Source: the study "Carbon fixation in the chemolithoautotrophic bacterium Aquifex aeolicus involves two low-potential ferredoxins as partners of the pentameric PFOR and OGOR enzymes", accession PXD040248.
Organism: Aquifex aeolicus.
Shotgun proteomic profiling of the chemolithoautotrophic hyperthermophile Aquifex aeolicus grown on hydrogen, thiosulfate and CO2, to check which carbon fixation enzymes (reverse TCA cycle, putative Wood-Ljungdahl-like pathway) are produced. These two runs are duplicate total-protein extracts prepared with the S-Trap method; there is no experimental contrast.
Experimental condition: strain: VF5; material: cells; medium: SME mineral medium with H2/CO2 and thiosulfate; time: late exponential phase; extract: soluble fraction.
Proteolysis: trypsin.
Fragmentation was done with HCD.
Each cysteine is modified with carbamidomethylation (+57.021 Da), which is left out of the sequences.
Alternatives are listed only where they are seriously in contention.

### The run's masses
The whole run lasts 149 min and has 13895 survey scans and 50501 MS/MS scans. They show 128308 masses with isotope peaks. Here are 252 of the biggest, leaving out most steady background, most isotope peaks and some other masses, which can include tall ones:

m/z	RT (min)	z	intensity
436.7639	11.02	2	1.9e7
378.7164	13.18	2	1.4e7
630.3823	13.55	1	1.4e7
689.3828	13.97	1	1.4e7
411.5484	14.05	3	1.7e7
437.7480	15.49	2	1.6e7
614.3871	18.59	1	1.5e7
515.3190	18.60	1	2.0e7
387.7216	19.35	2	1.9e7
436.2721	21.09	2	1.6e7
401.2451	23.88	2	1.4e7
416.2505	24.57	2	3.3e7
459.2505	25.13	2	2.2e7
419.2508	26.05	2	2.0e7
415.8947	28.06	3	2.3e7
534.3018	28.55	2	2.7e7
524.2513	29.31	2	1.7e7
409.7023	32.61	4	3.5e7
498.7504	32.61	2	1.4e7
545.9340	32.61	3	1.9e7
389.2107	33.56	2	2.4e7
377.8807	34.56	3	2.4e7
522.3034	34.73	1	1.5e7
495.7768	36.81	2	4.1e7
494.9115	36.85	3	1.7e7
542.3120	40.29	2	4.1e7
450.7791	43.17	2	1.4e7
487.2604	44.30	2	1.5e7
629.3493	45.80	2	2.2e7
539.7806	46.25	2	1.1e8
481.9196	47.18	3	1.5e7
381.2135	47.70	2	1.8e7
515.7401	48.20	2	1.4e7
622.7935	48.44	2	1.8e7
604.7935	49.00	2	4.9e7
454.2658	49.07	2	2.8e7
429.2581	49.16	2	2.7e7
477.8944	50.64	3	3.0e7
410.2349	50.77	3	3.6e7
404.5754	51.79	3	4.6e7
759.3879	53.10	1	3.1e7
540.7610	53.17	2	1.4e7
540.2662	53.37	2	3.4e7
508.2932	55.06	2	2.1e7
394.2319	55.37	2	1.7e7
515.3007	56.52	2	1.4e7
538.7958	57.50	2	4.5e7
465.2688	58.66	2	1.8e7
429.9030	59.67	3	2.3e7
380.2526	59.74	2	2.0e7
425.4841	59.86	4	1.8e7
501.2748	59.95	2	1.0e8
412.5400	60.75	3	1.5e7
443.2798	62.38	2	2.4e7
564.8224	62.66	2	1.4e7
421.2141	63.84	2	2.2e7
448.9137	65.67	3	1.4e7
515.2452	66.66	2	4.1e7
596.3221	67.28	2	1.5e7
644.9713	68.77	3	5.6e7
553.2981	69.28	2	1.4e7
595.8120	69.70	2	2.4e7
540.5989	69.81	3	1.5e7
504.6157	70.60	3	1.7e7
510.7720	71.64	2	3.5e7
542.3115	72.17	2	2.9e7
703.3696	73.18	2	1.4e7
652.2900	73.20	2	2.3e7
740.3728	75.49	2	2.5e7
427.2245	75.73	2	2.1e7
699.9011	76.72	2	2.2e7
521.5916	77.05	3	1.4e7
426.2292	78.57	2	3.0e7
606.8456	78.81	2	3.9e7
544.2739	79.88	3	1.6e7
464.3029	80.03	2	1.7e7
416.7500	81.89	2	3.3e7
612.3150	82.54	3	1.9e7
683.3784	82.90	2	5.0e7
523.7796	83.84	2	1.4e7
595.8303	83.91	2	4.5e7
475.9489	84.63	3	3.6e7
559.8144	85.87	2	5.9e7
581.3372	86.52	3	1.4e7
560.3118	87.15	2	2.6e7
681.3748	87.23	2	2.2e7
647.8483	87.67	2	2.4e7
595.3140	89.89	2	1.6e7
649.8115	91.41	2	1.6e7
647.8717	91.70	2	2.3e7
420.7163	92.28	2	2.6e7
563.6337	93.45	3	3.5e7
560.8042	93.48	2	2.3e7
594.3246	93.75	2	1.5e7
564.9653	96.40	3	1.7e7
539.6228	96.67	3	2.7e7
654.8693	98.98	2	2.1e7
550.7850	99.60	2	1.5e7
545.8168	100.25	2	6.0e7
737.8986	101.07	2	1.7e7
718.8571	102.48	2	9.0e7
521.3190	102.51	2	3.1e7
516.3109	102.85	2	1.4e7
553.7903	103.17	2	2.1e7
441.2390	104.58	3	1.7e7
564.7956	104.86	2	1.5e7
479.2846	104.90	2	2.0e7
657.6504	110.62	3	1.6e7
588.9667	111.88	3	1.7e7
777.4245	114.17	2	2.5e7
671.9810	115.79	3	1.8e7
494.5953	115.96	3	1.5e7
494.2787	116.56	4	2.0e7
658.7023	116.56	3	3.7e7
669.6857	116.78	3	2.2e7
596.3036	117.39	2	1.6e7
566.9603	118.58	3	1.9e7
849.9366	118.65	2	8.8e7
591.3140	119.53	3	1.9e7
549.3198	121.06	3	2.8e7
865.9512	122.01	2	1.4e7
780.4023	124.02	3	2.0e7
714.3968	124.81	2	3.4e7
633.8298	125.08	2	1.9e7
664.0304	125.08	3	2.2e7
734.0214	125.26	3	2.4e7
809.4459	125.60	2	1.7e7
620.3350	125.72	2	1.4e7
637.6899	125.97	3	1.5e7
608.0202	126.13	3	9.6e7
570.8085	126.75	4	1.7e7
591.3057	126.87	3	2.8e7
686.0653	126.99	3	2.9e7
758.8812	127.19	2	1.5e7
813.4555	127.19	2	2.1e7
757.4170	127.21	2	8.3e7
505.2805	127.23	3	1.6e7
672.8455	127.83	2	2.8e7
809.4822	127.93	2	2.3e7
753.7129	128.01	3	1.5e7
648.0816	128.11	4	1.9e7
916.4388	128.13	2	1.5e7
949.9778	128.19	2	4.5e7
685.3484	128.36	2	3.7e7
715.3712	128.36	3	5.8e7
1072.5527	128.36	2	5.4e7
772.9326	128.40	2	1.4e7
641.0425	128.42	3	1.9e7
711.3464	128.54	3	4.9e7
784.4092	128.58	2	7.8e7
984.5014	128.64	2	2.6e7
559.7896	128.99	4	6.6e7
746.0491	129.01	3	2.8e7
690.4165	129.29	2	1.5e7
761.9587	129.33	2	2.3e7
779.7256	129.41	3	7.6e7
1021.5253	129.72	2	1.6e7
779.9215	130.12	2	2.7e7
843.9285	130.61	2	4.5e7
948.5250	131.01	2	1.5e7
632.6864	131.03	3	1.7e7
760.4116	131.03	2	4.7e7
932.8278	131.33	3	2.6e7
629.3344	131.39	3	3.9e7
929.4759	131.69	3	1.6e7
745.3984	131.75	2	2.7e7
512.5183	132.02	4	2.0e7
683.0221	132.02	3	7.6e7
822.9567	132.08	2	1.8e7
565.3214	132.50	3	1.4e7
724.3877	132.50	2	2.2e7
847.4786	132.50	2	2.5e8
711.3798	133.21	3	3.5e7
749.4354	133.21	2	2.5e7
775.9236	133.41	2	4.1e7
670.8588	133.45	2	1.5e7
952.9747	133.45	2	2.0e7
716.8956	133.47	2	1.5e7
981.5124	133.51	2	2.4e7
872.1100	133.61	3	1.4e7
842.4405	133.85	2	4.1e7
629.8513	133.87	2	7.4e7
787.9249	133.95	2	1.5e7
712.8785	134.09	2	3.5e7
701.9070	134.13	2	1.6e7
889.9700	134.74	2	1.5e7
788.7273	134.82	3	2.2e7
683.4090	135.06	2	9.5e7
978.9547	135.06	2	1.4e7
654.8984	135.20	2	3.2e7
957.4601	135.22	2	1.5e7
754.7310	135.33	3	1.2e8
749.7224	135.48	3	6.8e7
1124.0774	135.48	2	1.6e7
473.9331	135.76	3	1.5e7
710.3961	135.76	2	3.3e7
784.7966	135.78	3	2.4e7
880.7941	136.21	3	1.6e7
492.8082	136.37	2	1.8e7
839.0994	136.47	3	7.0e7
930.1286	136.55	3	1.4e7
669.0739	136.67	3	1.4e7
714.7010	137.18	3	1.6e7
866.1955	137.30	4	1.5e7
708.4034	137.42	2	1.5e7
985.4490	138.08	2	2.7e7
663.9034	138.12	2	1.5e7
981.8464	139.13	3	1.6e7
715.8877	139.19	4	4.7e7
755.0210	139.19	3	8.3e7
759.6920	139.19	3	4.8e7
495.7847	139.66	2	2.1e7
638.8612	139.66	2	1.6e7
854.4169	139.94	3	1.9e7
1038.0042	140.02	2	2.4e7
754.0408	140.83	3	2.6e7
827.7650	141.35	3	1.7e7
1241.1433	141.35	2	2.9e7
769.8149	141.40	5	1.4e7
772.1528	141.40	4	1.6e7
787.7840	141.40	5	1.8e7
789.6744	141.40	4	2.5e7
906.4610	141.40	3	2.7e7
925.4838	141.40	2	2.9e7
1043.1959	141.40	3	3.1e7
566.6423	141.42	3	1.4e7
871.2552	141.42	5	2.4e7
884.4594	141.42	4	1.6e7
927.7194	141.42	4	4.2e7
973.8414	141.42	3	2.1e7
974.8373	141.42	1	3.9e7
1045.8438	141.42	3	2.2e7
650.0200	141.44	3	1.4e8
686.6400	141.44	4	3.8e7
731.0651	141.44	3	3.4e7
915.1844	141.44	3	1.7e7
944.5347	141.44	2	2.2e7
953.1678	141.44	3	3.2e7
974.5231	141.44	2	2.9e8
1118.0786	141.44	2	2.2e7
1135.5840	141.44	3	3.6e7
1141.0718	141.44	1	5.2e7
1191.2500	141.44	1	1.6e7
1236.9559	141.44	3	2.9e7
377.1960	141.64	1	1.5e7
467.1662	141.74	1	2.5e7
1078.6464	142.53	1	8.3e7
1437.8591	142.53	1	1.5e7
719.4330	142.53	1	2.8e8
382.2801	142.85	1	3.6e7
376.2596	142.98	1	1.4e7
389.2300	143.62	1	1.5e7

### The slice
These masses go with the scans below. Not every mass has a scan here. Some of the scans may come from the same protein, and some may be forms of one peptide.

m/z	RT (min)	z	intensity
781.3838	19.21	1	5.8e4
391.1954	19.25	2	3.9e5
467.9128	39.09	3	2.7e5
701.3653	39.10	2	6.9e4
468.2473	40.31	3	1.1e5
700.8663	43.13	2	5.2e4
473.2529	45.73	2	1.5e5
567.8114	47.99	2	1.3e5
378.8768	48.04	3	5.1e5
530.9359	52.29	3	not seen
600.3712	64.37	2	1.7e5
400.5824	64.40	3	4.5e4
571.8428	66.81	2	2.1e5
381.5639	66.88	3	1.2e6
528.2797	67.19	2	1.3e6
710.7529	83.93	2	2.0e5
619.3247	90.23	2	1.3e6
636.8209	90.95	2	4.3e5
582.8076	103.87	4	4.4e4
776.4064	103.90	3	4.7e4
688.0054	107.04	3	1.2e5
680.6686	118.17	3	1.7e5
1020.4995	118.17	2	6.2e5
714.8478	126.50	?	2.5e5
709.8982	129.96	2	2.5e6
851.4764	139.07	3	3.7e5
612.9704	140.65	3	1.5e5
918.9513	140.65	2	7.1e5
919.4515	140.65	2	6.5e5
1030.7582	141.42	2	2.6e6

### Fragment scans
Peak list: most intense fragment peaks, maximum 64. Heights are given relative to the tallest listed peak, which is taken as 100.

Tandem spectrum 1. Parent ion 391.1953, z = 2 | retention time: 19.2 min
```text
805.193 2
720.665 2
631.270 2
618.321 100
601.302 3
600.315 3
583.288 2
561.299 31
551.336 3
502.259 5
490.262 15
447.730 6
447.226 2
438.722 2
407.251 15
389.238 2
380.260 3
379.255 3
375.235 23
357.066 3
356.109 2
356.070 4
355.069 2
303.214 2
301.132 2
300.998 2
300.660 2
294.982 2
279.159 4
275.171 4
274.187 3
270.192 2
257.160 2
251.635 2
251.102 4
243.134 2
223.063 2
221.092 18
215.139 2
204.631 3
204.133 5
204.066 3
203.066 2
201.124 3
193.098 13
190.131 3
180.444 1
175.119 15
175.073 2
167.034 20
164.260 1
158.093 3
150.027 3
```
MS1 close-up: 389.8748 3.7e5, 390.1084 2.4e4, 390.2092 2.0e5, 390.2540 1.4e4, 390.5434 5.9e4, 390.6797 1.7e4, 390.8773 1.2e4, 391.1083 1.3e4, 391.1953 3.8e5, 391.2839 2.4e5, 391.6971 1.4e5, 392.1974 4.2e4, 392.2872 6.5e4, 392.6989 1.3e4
What each peak is:
m/z 175.119: y1
m/z 274.187: y2
m/z 375.235: y3
m/z 490.262: y4
m/z 561.299: y5
m/z 618.321: y6
m/z 221.092: b2
m/z 158.093: y1-17
m/z 257.160: y2-17
m/z 600.315: y6-18
m/z 300.660: y6-18(2+)
m/z 193.098: a2
m/z 201.124: int. TV
What it could be:
1. YGADTVR (confidence 99%)

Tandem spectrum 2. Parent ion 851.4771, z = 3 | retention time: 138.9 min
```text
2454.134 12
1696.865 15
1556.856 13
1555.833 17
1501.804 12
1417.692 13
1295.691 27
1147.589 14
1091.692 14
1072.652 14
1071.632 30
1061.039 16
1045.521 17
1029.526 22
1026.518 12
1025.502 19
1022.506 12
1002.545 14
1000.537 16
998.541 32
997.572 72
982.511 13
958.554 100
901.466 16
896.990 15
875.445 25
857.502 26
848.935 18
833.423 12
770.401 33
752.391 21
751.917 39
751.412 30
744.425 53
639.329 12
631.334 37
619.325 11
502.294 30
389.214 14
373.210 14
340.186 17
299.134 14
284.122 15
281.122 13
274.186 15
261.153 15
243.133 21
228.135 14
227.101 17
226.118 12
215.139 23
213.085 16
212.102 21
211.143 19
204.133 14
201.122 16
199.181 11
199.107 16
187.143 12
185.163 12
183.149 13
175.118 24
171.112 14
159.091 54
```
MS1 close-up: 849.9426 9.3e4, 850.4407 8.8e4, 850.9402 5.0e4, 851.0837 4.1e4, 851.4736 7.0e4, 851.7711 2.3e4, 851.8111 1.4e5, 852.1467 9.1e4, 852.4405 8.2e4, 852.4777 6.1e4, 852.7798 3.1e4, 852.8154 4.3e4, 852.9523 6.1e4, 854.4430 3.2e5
What each peak is:
m/z 261.153: y2
m/z 389.214: y3
m/z 502.294: y4
m/z 631.334: y5
m/z 744.425: y6
m/z 857.502: y7
m/z 958.554: y8
m/z 1071.632: y9
m/z 1555.833: y13
m/z 997.572: b9
m/z 1295.691: b12
m/z 211.143: b2-17
m/z 281.122: int. PNS-18
m/z 299.134: int. PNS
m/z 159.091: immonium W
What it could be:
1. KVPPFVETVPNSWITLIELQNK (confidence 90%)

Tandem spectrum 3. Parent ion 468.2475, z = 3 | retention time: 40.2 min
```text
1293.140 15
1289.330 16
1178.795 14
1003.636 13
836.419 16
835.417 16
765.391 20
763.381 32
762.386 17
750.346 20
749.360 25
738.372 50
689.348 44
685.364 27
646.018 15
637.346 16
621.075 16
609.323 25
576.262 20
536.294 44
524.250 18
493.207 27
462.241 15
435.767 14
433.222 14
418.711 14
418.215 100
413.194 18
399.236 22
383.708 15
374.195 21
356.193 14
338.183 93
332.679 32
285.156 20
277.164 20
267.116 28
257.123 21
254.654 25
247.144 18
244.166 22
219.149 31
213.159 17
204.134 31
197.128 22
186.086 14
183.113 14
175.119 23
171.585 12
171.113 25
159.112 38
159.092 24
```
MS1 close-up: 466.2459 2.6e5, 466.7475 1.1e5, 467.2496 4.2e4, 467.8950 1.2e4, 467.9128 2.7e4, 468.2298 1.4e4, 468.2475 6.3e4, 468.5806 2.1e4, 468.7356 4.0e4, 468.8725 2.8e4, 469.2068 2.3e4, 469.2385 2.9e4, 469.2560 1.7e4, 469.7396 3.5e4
What each peak is:
m/z 175.119: y1
m/z 338.183: y2
m/z 524.250: y4
m/z 738.372: y6
m/z 399.236: b3
m/z 536.294: b4
m/z 332.679: b5(2+)
m/z 765.391: b6
m/z 374.195: b6-18(2+)
m/z 462.241: precursor-17(3+)
What it could be:
1. REIHQTIADYR selected as M+1 (confidence 99%)

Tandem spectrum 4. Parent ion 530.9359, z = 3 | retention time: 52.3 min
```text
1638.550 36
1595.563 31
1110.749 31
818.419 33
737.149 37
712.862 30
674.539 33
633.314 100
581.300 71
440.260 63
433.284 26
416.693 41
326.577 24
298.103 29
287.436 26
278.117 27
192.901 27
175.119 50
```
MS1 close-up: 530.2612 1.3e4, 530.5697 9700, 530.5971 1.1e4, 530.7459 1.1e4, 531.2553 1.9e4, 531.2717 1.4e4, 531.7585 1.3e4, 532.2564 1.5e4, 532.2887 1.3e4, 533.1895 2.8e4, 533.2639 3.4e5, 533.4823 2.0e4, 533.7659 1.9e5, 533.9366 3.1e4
What each peak is: -
What it could be: unidentified

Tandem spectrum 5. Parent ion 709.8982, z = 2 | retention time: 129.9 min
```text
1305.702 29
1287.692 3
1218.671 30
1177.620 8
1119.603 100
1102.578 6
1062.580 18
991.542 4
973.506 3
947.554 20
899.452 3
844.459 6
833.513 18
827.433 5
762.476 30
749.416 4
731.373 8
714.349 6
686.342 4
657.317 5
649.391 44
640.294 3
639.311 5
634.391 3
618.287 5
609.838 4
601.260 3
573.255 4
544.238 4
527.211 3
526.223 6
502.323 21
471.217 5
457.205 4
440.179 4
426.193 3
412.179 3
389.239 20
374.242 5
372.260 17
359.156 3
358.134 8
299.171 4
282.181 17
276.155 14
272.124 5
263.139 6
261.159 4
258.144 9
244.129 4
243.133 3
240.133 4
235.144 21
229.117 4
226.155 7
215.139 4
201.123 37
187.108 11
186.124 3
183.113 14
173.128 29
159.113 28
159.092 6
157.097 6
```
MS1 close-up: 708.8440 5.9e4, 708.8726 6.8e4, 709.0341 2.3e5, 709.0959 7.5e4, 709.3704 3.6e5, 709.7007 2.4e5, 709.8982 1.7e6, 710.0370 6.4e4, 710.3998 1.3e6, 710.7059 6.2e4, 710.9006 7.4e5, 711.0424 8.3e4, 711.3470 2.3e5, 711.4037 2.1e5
What each peak is:
m/z 276.155: y2
m/z 389.239: y3
m/z 502.323: y4
m/z 649.391: y5
m/z 762.476: y6
m/z 833.513: y7
m/z 947.554: y8
m/z 1062.580: y9
m/z 1119.603: y10
m/z 1218.671: y11
m/z 609.838: y11(2+)
m/z 1305.702: y12
m/z 201.123: b2
m/z 657.317: b7
m/z 258.144: y2-18
m/z 1102.578: y10-17
m/z 1287.692: y12-18
m/z 183.113: b2-18
m/z 282.181: b3-18
m/z 639.311: b7-18
m/z 640.294: b7-17
m/z 899.452: b9-18
m/z 173.128: a2
m/z 157.097: int. VG
m/z 159.113: int. SV-28
m/z 187.108: int. SV
m/z 215.139: int. LE-28
m/z 243.133: int. LE
m/z 244.129: int. SVG
m/z 261.159: int. IF
m/z 272.124: int. VGD
m/z 299.171: int. NAI
m/z 358.134: int. GDNA
m/z 359.156: int. SVGD
m/z 374.242: int. IFL
What it could be:
1. ISVGDNAIFLLEK (confidence 99%)

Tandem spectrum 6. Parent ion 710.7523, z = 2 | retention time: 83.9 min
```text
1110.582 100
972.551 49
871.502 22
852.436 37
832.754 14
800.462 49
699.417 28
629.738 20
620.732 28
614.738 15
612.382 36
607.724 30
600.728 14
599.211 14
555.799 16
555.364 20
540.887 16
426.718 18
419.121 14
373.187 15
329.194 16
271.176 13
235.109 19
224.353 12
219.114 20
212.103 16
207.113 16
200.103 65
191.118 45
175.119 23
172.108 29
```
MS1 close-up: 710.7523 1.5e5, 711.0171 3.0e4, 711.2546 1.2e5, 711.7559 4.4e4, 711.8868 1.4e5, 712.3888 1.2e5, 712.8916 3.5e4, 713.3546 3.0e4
What each peak is: -
What it could be: unidentified

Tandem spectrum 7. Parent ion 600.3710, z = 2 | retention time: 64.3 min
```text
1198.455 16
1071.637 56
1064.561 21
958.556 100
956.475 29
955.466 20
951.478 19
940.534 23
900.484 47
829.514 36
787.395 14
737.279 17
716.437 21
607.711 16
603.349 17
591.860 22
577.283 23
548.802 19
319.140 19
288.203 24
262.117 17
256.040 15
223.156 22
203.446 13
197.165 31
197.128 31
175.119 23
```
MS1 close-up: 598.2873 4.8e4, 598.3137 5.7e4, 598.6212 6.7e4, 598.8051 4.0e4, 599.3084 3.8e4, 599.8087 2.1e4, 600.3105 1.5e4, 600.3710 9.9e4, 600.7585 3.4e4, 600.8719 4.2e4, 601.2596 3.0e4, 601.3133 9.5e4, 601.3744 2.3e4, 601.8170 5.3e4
What each peak is:
m/z 603.349: y5
m/z 716.437: y6
m/z 829.514: y7
m/z 958.556: y8
m/z 1071.637: y9
m/z 940.534: b8
m/z 591.860: precursor-17(2+)
What it could be:
1. KIELIQSQLK (confidence 99%)

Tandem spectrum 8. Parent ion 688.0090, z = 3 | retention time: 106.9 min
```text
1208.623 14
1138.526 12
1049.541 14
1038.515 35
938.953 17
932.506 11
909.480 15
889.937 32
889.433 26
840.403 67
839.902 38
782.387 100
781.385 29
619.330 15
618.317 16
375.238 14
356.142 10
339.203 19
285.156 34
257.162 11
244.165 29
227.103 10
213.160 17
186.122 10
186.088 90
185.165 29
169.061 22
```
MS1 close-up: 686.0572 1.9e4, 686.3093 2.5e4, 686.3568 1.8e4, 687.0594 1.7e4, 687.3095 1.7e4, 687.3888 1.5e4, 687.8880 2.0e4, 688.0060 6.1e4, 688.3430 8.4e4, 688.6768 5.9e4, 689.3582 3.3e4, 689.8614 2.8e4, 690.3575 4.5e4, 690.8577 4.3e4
What each peak is:
m/z 375.238: y3
m/z 618.317: y6
m/z 781.385: y7
m/z 909.480: y8
m/z 1038.515: y9
m/z 1208.623: y11
m/z 782.387: y14(2+)
m/z 839.902: y15(2+)
m/z 889.433: y16(2+)
m/z 186.088: b2
m/z 285.156: b3
m/z 169.061: b2-17
m/z 257.162: a3
m/z 227.103: int. PE
m/z 840.403: y15(2+)+i
m/z 889.937: y16(2+)+i
What it could be:
1. ANVVDPEEAVEKYGADTVR (confidence 99%)

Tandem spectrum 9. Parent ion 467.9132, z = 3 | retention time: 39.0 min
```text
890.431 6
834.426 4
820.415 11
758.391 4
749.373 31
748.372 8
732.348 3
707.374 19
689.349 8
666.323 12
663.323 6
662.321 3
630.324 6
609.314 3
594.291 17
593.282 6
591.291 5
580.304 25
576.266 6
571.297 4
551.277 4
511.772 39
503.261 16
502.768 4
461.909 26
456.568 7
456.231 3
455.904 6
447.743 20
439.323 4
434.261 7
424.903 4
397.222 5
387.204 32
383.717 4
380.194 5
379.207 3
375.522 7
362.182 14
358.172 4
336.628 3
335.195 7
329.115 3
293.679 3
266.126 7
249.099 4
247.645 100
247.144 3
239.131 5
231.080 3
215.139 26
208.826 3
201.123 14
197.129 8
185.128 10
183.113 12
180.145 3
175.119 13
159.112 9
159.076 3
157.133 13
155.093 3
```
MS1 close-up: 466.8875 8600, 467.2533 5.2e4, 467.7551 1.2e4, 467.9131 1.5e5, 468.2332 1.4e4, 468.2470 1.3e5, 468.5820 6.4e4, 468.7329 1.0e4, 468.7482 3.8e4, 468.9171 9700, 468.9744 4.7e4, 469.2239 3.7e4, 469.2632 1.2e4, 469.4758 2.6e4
What each peak is:
m/z 175.119: y1
m/z 247.645: y3(2+)
m/z 609.314: y4
m/z 397.222: y6(2+)
m/z 447.743: y7(2+)
m/z 511.772: y8(2+)
m/z 580.304: y9(2+)
m/z 387.204: y9(3+)
m/z 424.903: y10(3+)
m/z 380.194: b3
m/z 239.131: y3-17(2+)
m/z 663.323: y5-17
m/z 502.768: y8-18(2+)
m/z 503.261: y8-17(2+)
m/z 571.297: y9-18(2+)
m/z 362.182: b3-18
m/z 591.291: b5-18
m/z 890.431: b8-18
m/z 215.139: a2
m/z 461.909: precursor-18(3+)
m/z 157.133: int. IA-28
m/z 185.128: int. IA
m/z 266.126: int. HQ
m/z 379.207: int. IHQ
What it could be:
1. EIHQTIADYRR (confidence 99%)

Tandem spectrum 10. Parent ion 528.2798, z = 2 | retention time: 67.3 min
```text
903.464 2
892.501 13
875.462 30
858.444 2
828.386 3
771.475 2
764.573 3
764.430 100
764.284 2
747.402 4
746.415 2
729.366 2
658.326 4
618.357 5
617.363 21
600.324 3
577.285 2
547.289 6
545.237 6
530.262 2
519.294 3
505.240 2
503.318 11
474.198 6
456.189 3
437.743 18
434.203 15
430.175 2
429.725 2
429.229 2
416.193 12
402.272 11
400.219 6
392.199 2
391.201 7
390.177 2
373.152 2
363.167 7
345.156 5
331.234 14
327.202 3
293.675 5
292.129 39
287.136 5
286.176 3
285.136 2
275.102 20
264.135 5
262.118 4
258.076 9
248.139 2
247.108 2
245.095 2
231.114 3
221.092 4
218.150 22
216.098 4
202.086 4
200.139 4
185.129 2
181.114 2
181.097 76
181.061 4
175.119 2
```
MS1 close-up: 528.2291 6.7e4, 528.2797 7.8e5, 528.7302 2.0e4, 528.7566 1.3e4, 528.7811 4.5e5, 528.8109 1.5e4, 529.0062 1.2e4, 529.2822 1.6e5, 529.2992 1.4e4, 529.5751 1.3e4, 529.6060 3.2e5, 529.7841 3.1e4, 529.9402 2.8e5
What each peak is:
m/z 218.150: y2
m/z 331.234: y3
m/z 402.272: y4
m/z 503.318: y5
m/z 617.363: y6
m/z 764.430: y7
m/z 292.129: b2
m/z 200.139: y2-18
m/z 746.415: y7-18
m/z 747.402: y7-17
m/z 875.462: y8-17
m/z 437.743: y8-18(2+)
m/z 275.102: b2-17
m/z 264.135: a2
m/z 185.129: int. AI
m/z 216.098: int. NT
m/z 262.118: int. FN
m/z 286.176: int. TAI
m/z 287.136: int. NTA
m/z 345.156: int. FNT-18
m/z 363.167: int. FNT
m/z 390.177: int. QFN
m/z 400.219: int. NTAI
m/z 434.203: int. FNTA
What it could be:
1. YQFNTAIAK (confidence 99%)

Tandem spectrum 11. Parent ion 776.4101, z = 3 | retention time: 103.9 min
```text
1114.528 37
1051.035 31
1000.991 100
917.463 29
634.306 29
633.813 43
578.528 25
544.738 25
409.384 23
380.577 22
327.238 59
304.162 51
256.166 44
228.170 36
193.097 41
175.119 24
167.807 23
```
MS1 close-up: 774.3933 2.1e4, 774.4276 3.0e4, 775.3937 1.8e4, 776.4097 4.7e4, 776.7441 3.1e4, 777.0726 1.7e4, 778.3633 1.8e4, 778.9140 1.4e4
What each peak is:
m/z 175.119: y1
m/z 304.162: y2
m/z 1000.991: y18(2+)
m/z 228.170: b2
m/z 327.238: b3
What it could be:
1. VKVPADADEETVKNIVLSDER (confidence 60%)

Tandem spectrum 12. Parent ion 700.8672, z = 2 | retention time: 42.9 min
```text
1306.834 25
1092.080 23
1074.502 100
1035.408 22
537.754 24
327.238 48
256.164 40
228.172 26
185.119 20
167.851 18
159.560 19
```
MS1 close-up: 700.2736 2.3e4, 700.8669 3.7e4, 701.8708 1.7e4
What each peak is:
m/z 1074.502: y10
m/z 537.754: y10(2+)
m/z 228.172: b2
m/z 327.238: b3
What it could be:
1. VKVPADADEETVK (confidence 60%)

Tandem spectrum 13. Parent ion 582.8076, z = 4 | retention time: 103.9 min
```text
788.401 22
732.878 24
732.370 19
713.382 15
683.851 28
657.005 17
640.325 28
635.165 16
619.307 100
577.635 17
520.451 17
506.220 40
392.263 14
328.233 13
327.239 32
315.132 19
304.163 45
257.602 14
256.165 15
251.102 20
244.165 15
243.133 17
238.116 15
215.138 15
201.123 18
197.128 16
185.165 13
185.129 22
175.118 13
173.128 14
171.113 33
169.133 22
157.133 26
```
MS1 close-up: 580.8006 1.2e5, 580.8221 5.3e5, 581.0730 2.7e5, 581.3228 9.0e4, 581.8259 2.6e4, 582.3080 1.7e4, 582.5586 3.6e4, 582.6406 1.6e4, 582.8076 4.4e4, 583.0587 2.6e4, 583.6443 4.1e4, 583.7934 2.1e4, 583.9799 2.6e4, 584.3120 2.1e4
What each peak is:
m/z 175.118: y1
m/z 304.163: y2
m/z 506.220: y4
m/z 619.307: y5
m/z 327.239: b3
What it could be:
1. VKVPADADEETVKNIVLSDER selected as M+1 (confidence 90%)

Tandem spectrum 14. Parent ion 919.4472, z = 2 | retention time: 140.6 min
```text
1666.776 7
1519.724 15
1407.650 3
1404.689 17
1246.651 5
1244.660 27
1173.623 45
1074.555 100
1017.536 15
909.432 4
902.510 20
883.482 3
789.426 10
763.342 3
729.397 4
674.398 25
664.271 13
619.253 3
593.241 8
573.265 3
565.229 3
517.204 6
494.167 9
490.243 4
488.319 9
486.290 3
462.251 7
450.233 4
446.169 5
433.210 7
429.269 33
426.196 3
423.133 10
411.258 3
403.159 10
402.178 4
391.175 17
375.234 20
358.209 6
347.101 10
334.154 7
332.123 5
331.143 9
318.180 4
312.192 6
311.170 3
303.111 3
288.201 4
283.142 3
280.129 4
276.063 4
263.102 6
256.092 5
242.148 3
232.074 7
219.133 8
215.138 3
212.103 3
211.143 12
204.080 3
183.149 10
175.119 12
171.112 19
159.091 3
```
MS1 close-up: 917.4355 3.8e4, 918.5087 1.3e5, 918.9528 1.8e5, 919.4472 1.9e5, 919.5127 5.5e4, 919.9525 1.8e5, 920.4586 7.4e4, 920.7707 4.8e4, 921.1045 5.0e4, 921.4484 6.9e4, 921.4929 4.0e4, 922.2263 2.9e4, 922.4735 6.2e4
What each peak is:
m/z 175.119: y1
m/z 288.201: y2
m/z 375.234: y3
m/z 488.319: y4
m/z 674.398: y5
m/z 789.426: y6
m/z 902.510: y7
m/z 1017.536: y8
m/z 1074.555: y9
m/z 1173.623: y10
m/z 1244.660: y11
m/z 1404.689: y12
m/z 1519.724: y13
m/z 1666.776: y14
m/z 171.112: b2
m/z 318.180: b3
m/z 433.210: b4
m/z 593.241: b5
m/z 664.271: b6
m/z 763.342: b7
m/z 358.209: y3-17
m/z 204.080: int. CA-28
m/z 232.074: int. CA
m/z 263.102: int. FD
m/z 276.063: int. DC
m/z 331.143: int. CAV
m/z 347.101: int. DCA
m/z 423.133: int. FDC
m/z 446.169: int. DCAV
m/z 494.167: int. FDCA
m/z 159.091: immonium W
What it could be:
1. AVFDCAVGDLDWISLR selected as M+1 (confidence 90%)

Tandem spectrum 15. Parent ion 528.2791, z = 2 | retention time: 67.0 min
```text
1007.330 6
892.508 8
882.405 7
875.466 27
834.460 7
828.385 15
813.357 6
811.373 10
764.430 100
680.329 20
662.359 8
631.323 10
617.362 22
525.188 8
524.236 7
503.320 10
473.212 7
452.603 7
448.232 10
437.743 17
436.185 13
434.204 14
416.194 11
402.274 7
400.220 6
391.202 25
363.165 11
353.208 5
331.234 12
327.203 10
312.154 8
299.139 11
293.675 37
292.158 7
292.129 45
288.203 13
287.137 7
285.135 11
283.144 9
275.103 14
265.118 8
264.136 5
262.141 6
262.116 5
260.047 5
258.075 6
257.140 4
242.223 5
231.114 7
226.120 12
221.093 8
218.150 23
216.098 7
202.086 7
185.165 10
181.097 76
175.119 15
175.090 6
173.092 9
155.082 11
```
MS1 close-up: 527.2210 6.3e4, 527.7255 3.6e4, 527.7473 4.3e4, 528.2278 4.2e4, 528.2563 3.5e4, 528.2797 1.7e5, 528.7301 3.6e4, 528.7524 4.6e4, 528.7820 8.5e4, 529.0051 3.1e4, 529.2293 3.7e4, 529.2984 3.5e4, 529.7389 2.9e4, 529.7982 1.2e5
Same precursor as scan 10 and at about the same time. Shared peaks include that scan's b2, y2, y3, y4, y5, y6 and y7.
What each peak is:
m/z 218.150: y2
m/z 331.234: y3
m/z 402.274: y4
m/z 503.320: y5
m/z 617.362: y6
m/z 764.430: y7
m/z 292.129: b2
m/z 875.466: y8-17
m/z 437.743: y8-18(2+)
m/z 275.103: b2-17
m/z 264.136: a2
m/z 287.137: int. NTA
m/z 363.165: int. FNT
m/z 400.220: int. NTAI
m/z 434.204: int. FNTA
What it could be:
1. YQFNTAIAK (confidence 99%)

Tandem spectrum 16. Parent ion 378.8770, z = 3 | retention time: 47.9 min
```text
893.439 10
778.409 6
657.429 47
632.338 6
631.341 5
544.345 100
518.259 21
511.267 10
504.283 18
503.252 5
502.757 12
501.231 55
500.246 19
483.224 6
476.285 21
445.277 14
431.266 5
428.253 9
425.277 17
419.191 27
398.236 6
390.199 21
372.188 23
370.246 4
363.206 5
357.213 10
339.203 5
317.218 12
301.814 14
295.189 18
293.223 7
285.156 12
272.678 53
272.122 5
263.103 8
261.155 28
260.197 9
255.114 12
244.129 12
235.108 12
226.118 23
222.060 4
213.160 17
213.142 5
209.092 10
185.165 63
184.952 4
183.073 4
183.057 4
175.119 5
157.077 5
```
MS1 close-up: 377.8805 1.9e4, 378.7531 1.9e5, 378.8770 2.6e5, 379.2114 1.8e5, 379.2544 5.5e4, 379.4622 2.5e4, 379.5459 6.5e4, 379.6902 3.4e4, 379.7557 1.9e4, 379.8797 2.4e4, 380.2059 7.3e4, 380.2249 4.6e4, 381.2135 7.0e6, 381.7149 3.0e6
What each peak is:
m/z 261.155: y2
m/z 390.199: y3
m/z 518.259: y4
m/z 631.341: y5
m/z 778.409: y6
m/z 893.439: y7
m/z 511.267: y8(2+)
m/z 357.213: b3
m/z 504.283: b4
m/z 244.129: y2-17
m/z 372.188: y3-18
m/z 500.246: y4-18
m/z 501.231: y4-17
m/z 502.757: y8-17(2+)
m/z 339.203: b3-18
m/z 476.285: a4
What it could be:
1. IKDFLQENK (confidence 99%)
Another precursor seems to contribute: VLVQGLK (2+, m/z 378.75): b2 213.160, y2 260.197, y3 317.218, y4 445.277, y5 544.345, y6 657.429

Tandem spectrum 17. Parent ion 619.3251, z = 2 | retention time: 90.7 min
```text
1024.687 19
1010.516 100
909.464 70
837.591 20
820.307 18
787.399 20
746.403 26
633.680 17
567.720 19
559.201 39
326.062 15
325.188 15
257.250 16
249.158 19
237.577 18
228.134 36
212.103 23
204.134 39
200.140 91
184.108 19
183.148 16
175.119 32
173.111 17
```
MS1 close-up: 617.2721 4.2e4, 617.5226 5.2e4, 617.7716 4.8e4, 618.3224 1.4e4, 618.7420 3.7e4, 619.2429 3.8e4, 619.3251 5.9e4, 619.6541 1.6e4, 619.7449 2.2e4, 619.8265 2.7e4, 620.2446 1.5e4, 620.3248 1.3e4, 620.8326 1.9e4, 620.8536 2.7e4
What each peak is:
m/z 175.119: y1
m/z 746.403: y6
m/z 909.464: y7
m/z 1010.516: y8
m/z 228.134: b2
m/z 200.140: a2
What it could be:
1. NLTYTVEELR (confidence 90%)

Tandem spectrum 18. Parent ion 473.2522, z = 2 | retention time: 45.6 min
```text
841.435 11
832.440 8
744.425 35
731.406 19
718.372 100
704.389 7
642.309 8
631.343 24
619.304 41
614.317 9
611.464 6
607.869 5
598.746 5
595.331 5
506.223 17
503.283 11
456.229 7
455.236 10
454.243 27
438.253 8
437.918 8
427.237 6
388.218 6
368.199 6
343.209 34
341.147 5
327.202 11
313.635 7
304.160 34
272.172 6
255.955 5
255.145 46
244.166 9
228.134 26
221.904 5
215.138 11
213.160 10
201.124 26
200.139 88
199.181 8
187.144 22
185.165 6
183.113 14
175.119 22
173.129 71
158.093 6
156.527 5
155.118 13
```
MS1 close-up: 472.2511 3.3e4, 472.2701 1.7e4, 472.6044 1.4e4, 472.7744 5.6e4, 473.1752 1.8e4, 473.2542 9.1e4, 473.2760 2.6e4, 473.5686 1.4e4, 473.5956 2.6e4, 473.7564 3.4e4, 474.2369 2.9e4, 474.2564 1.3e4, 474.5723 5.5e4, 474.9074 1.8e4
What each peak is:
m/z 175.119: y1
m/z 304.160: y2
m/z 506.223: y4
m/z 619.304: y5
m/z 718.372: y6
m/z 228.134: b2
m/z 327.202: b3
m/z 158.093: y1-17
m/z 200.139: a2
What it could be:
1. NIVLSDER (confidence 98%)

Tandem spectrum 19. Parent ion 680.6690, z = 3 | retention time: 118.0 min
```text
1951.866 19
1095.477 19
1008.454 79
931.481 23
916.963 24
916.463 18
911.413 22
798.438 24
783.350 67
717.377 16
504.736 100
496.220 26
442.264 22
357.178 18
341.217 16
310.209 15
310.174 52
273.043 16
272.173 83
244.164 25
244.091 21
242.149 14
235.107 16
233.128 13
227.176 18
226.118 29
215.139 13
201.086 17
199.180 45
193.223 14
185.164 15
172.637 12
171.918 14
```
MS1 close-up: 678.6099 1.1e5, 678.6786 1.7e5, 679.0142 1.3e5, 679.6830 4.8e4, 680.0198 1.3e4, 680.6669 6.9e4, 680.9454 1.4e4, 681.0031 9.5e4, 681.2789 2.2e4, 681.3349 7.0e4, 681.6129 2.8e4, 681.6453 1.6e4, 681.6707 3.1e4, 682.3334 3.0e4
What each peak is:
m/z 310.174: y2
m/z 783.350: y6
m/z 911.413: y7
m/z 1008.454: y8
m/z 504.736: y8(2+)
m/z 1095.477: y9
m/z 227.176: b2
m/z 341.217: b3
m/z 442.264: b4
m/z 798.438: b7
m/z 496.220: y8-17(2+)
m/z 199.180: a2
m/z 215.139: int. TL
m/z 226.118: int. PQ
m/z 235.107: int. FS
m/z 242.149: int. LQ
m/z 244.091: int. QD
m/z 357.178: int. LQD
What it could be:
1. LLNTLQDFSPQTEQDYK (confidence 99%)

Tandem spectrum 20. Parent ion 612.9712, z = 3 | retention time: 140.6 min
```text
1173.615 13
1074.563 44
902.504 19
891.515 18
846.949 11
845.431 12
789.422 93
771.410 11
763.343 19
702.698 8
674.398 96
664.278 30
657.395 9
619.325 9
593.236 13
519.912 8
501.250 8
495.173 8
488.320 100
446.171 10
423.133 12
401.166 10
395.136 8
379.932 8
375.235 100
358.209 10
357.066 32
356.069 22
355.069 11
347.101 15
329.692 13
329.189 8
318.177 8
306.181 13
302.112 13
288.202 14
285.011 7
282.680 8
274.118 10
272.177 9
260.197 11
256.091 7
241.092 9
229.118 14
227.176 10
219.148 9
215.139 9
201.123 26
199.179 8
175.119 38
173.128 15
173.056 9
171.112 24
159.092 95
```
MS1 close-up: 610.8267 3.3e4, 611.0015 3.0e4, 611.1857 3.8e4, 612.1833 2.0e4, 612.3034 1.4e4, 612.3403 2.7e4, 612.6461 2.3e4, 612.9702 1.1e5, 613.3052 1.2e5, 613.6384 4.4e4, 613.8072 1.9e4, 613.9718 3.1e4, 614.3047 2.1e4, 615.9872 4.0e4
What each peak is:
m/z 175.119: y1
m/z 288.202: y2
m/z 375.235: y3
m/z 488.320: y4
m/z 674.398: y5
m/z 789.422: y6
m/z 902.504: y7
m/z 1074.563: y9
m/z 1173.615: y10
m/z 171.112: b2
m/z 318.177: b3
m/z 593.236: b5
m/z 664.278: b6
m/z 763.343: b7
m/z 358.209: y3-17
m/z 329.189: y5-17(2+)
m/z 771.410: y6-18
m/z 173.056: int. GD
m/z 173.128: int. IS-28
m/z 201.123: int. IS
m/z 229.118: int. DL
m/z 274.118: int. DW-28
m/z 302.112: int. DW
m/z 347.101: int. DCA
m/z 401.166: int. GDLD
m/z 423.133: int. FDC
m/z 446.171: int. DCAV
m/z 159.092: immonium W
What it could be:
1. AVFDCAVGDLDWISLR (confidence 99%)

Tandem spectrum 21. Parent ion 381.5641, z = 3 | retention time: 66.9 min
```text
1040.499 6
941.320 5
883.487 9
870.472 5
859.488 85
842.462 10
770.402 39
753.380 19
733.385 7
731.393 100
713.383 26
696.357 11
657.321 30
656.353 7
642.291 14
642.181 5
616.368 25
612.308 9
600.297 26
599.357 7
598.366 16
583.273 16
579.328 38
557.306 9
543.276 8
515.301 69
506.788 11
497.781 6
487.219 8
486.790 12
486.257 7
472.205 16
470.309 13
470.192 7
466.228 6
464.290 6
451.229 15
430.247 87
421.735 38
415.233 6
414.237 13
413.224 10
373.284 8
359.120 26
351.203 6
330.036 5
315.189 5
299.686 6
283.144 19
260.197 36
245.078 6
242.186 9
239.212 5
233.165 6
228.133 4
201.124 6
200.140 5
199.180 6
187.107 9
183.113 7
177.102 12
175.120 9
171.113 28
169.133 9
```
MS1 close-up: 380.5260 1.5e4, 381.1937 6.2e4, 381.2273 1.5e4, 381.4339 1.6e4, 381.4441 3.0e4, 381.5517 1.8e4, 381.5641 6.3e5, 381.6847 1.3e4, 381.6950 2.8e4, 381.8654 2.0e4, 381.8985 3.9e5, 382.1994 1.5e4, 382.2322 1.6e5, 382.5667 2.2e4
What each peak is:
m/z 260.197: y2
m/z 373.284: y3
m/z 616.368: y5
m/z 731.393: y6
m/z 859.488: y7
m/z 430.247: y7(2+)
m/z 486.790: y8(2+)
m/z 515.301: y9(2+)
m/z 171.113: b2
m/z 770.402: b7
m/z 883.487: b8
m/z 242.186: y2-18
m/z 713.383: y6-18
m/z 842.462: y7-17
m/z 421.735: y7-17(2+)
m/z 506.788: y9-17(2+)
m/z 753.380: b7-17
m/z 200.140: int. NL-28
m/z 228.133: int. NL
m/z 245.078: int. DE
m/z 359.120: int. DEN
m/z 414.237: int. GIKD
m/z 472.205: int. DENL
m/z 486.257: int. IKDE
What it could be:
1. LGIKDENLIK (confidence 99%)

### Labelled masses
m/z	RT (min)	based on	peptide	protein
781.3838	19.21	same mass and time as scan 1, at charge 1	YGADTVR	leuS'
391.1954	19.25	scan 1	YGADTVR	leuS'
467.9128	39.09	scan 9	EIHQTIADYRR	leuS'
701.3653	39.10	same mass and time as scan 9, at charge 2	EIHQTIADYRR	leuS'
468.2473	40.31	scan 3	REIHQTIADYR selected as M+1	leuS'
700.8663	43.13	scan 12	VKVPADADEETVK (uncertain)	leuS', if the peptide is right
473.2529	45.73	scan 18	NIVLSDER	leuS'
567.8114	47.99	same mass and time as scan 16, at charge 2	IKDFLQENK	leuS'
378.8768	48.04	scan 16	IKDFLQENK	leuS'
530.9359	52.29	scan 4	no label	-
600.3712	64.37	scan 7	KIELIQSQLK	aq_2020
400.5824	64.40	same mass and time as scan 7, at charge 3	KIELIQSQLK	aq_2020
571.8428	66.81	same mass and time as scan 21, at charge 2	LGIKDENLIK	leuS'
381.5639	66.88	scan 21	LGIKDENLIK	leuS'
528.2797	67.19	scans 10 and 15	YQFNTAIAK	leuS'
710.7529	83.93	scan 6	no label	-
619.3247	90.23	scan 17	NLTYTVEELR	leuS'
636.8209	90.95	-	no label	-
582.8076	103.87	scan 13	VKVPADADEETVKNIVLSDER selected as M+1	leuS'
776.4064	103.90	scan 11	VKVPADADEETVKNIVLSDER (uncertain)	leuS', if the peptide is right
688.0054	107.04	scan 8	ANVVDPEEAVEKYGADTVR	leuS'
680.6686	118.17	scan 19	LLNTLQDFSPQTEQDYK	leuS'
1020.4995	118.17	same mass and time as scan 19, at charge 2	LLNTLQDFSPQTEQDYK	leuS'
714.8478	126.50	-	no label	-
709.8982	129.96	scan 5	ISVGDNAIFLLEK	leuS'
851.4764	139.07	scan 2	KVPPFVETVPNSWITLIELQNK	aq_2020
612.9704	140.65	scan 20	AVFDCAVGDLDWISLR	aq_2020
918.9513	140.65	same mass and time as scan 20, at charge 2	AVFDCAVGDLDWISLR	aq_2020
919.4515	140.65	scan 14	AVFDCAVGDLDWISLR selected as M+1	aq_2020
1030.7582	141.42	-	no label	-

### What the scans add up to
- Scans 1, 3, 5, 8, 9, 10, 13, 15, 16, 17, 18, 19 and 21: 12 peptides of Leucine--tRNA ligase subunit beta (leuS', O67646). These scans cover residues 3-34, 51-69, 112-121, 132-143, 149-157, 161-177 and 243-263 of its 289 residues. Scans 11 and 12 may belong here too.
- Scans 2, 7, 14 and 20: 3 peptides of Uncharacterized protein aq_2020 (aq_2020, O67818). These scans cover residues 101-116, 162-171 and 195-216 of its 223 residues.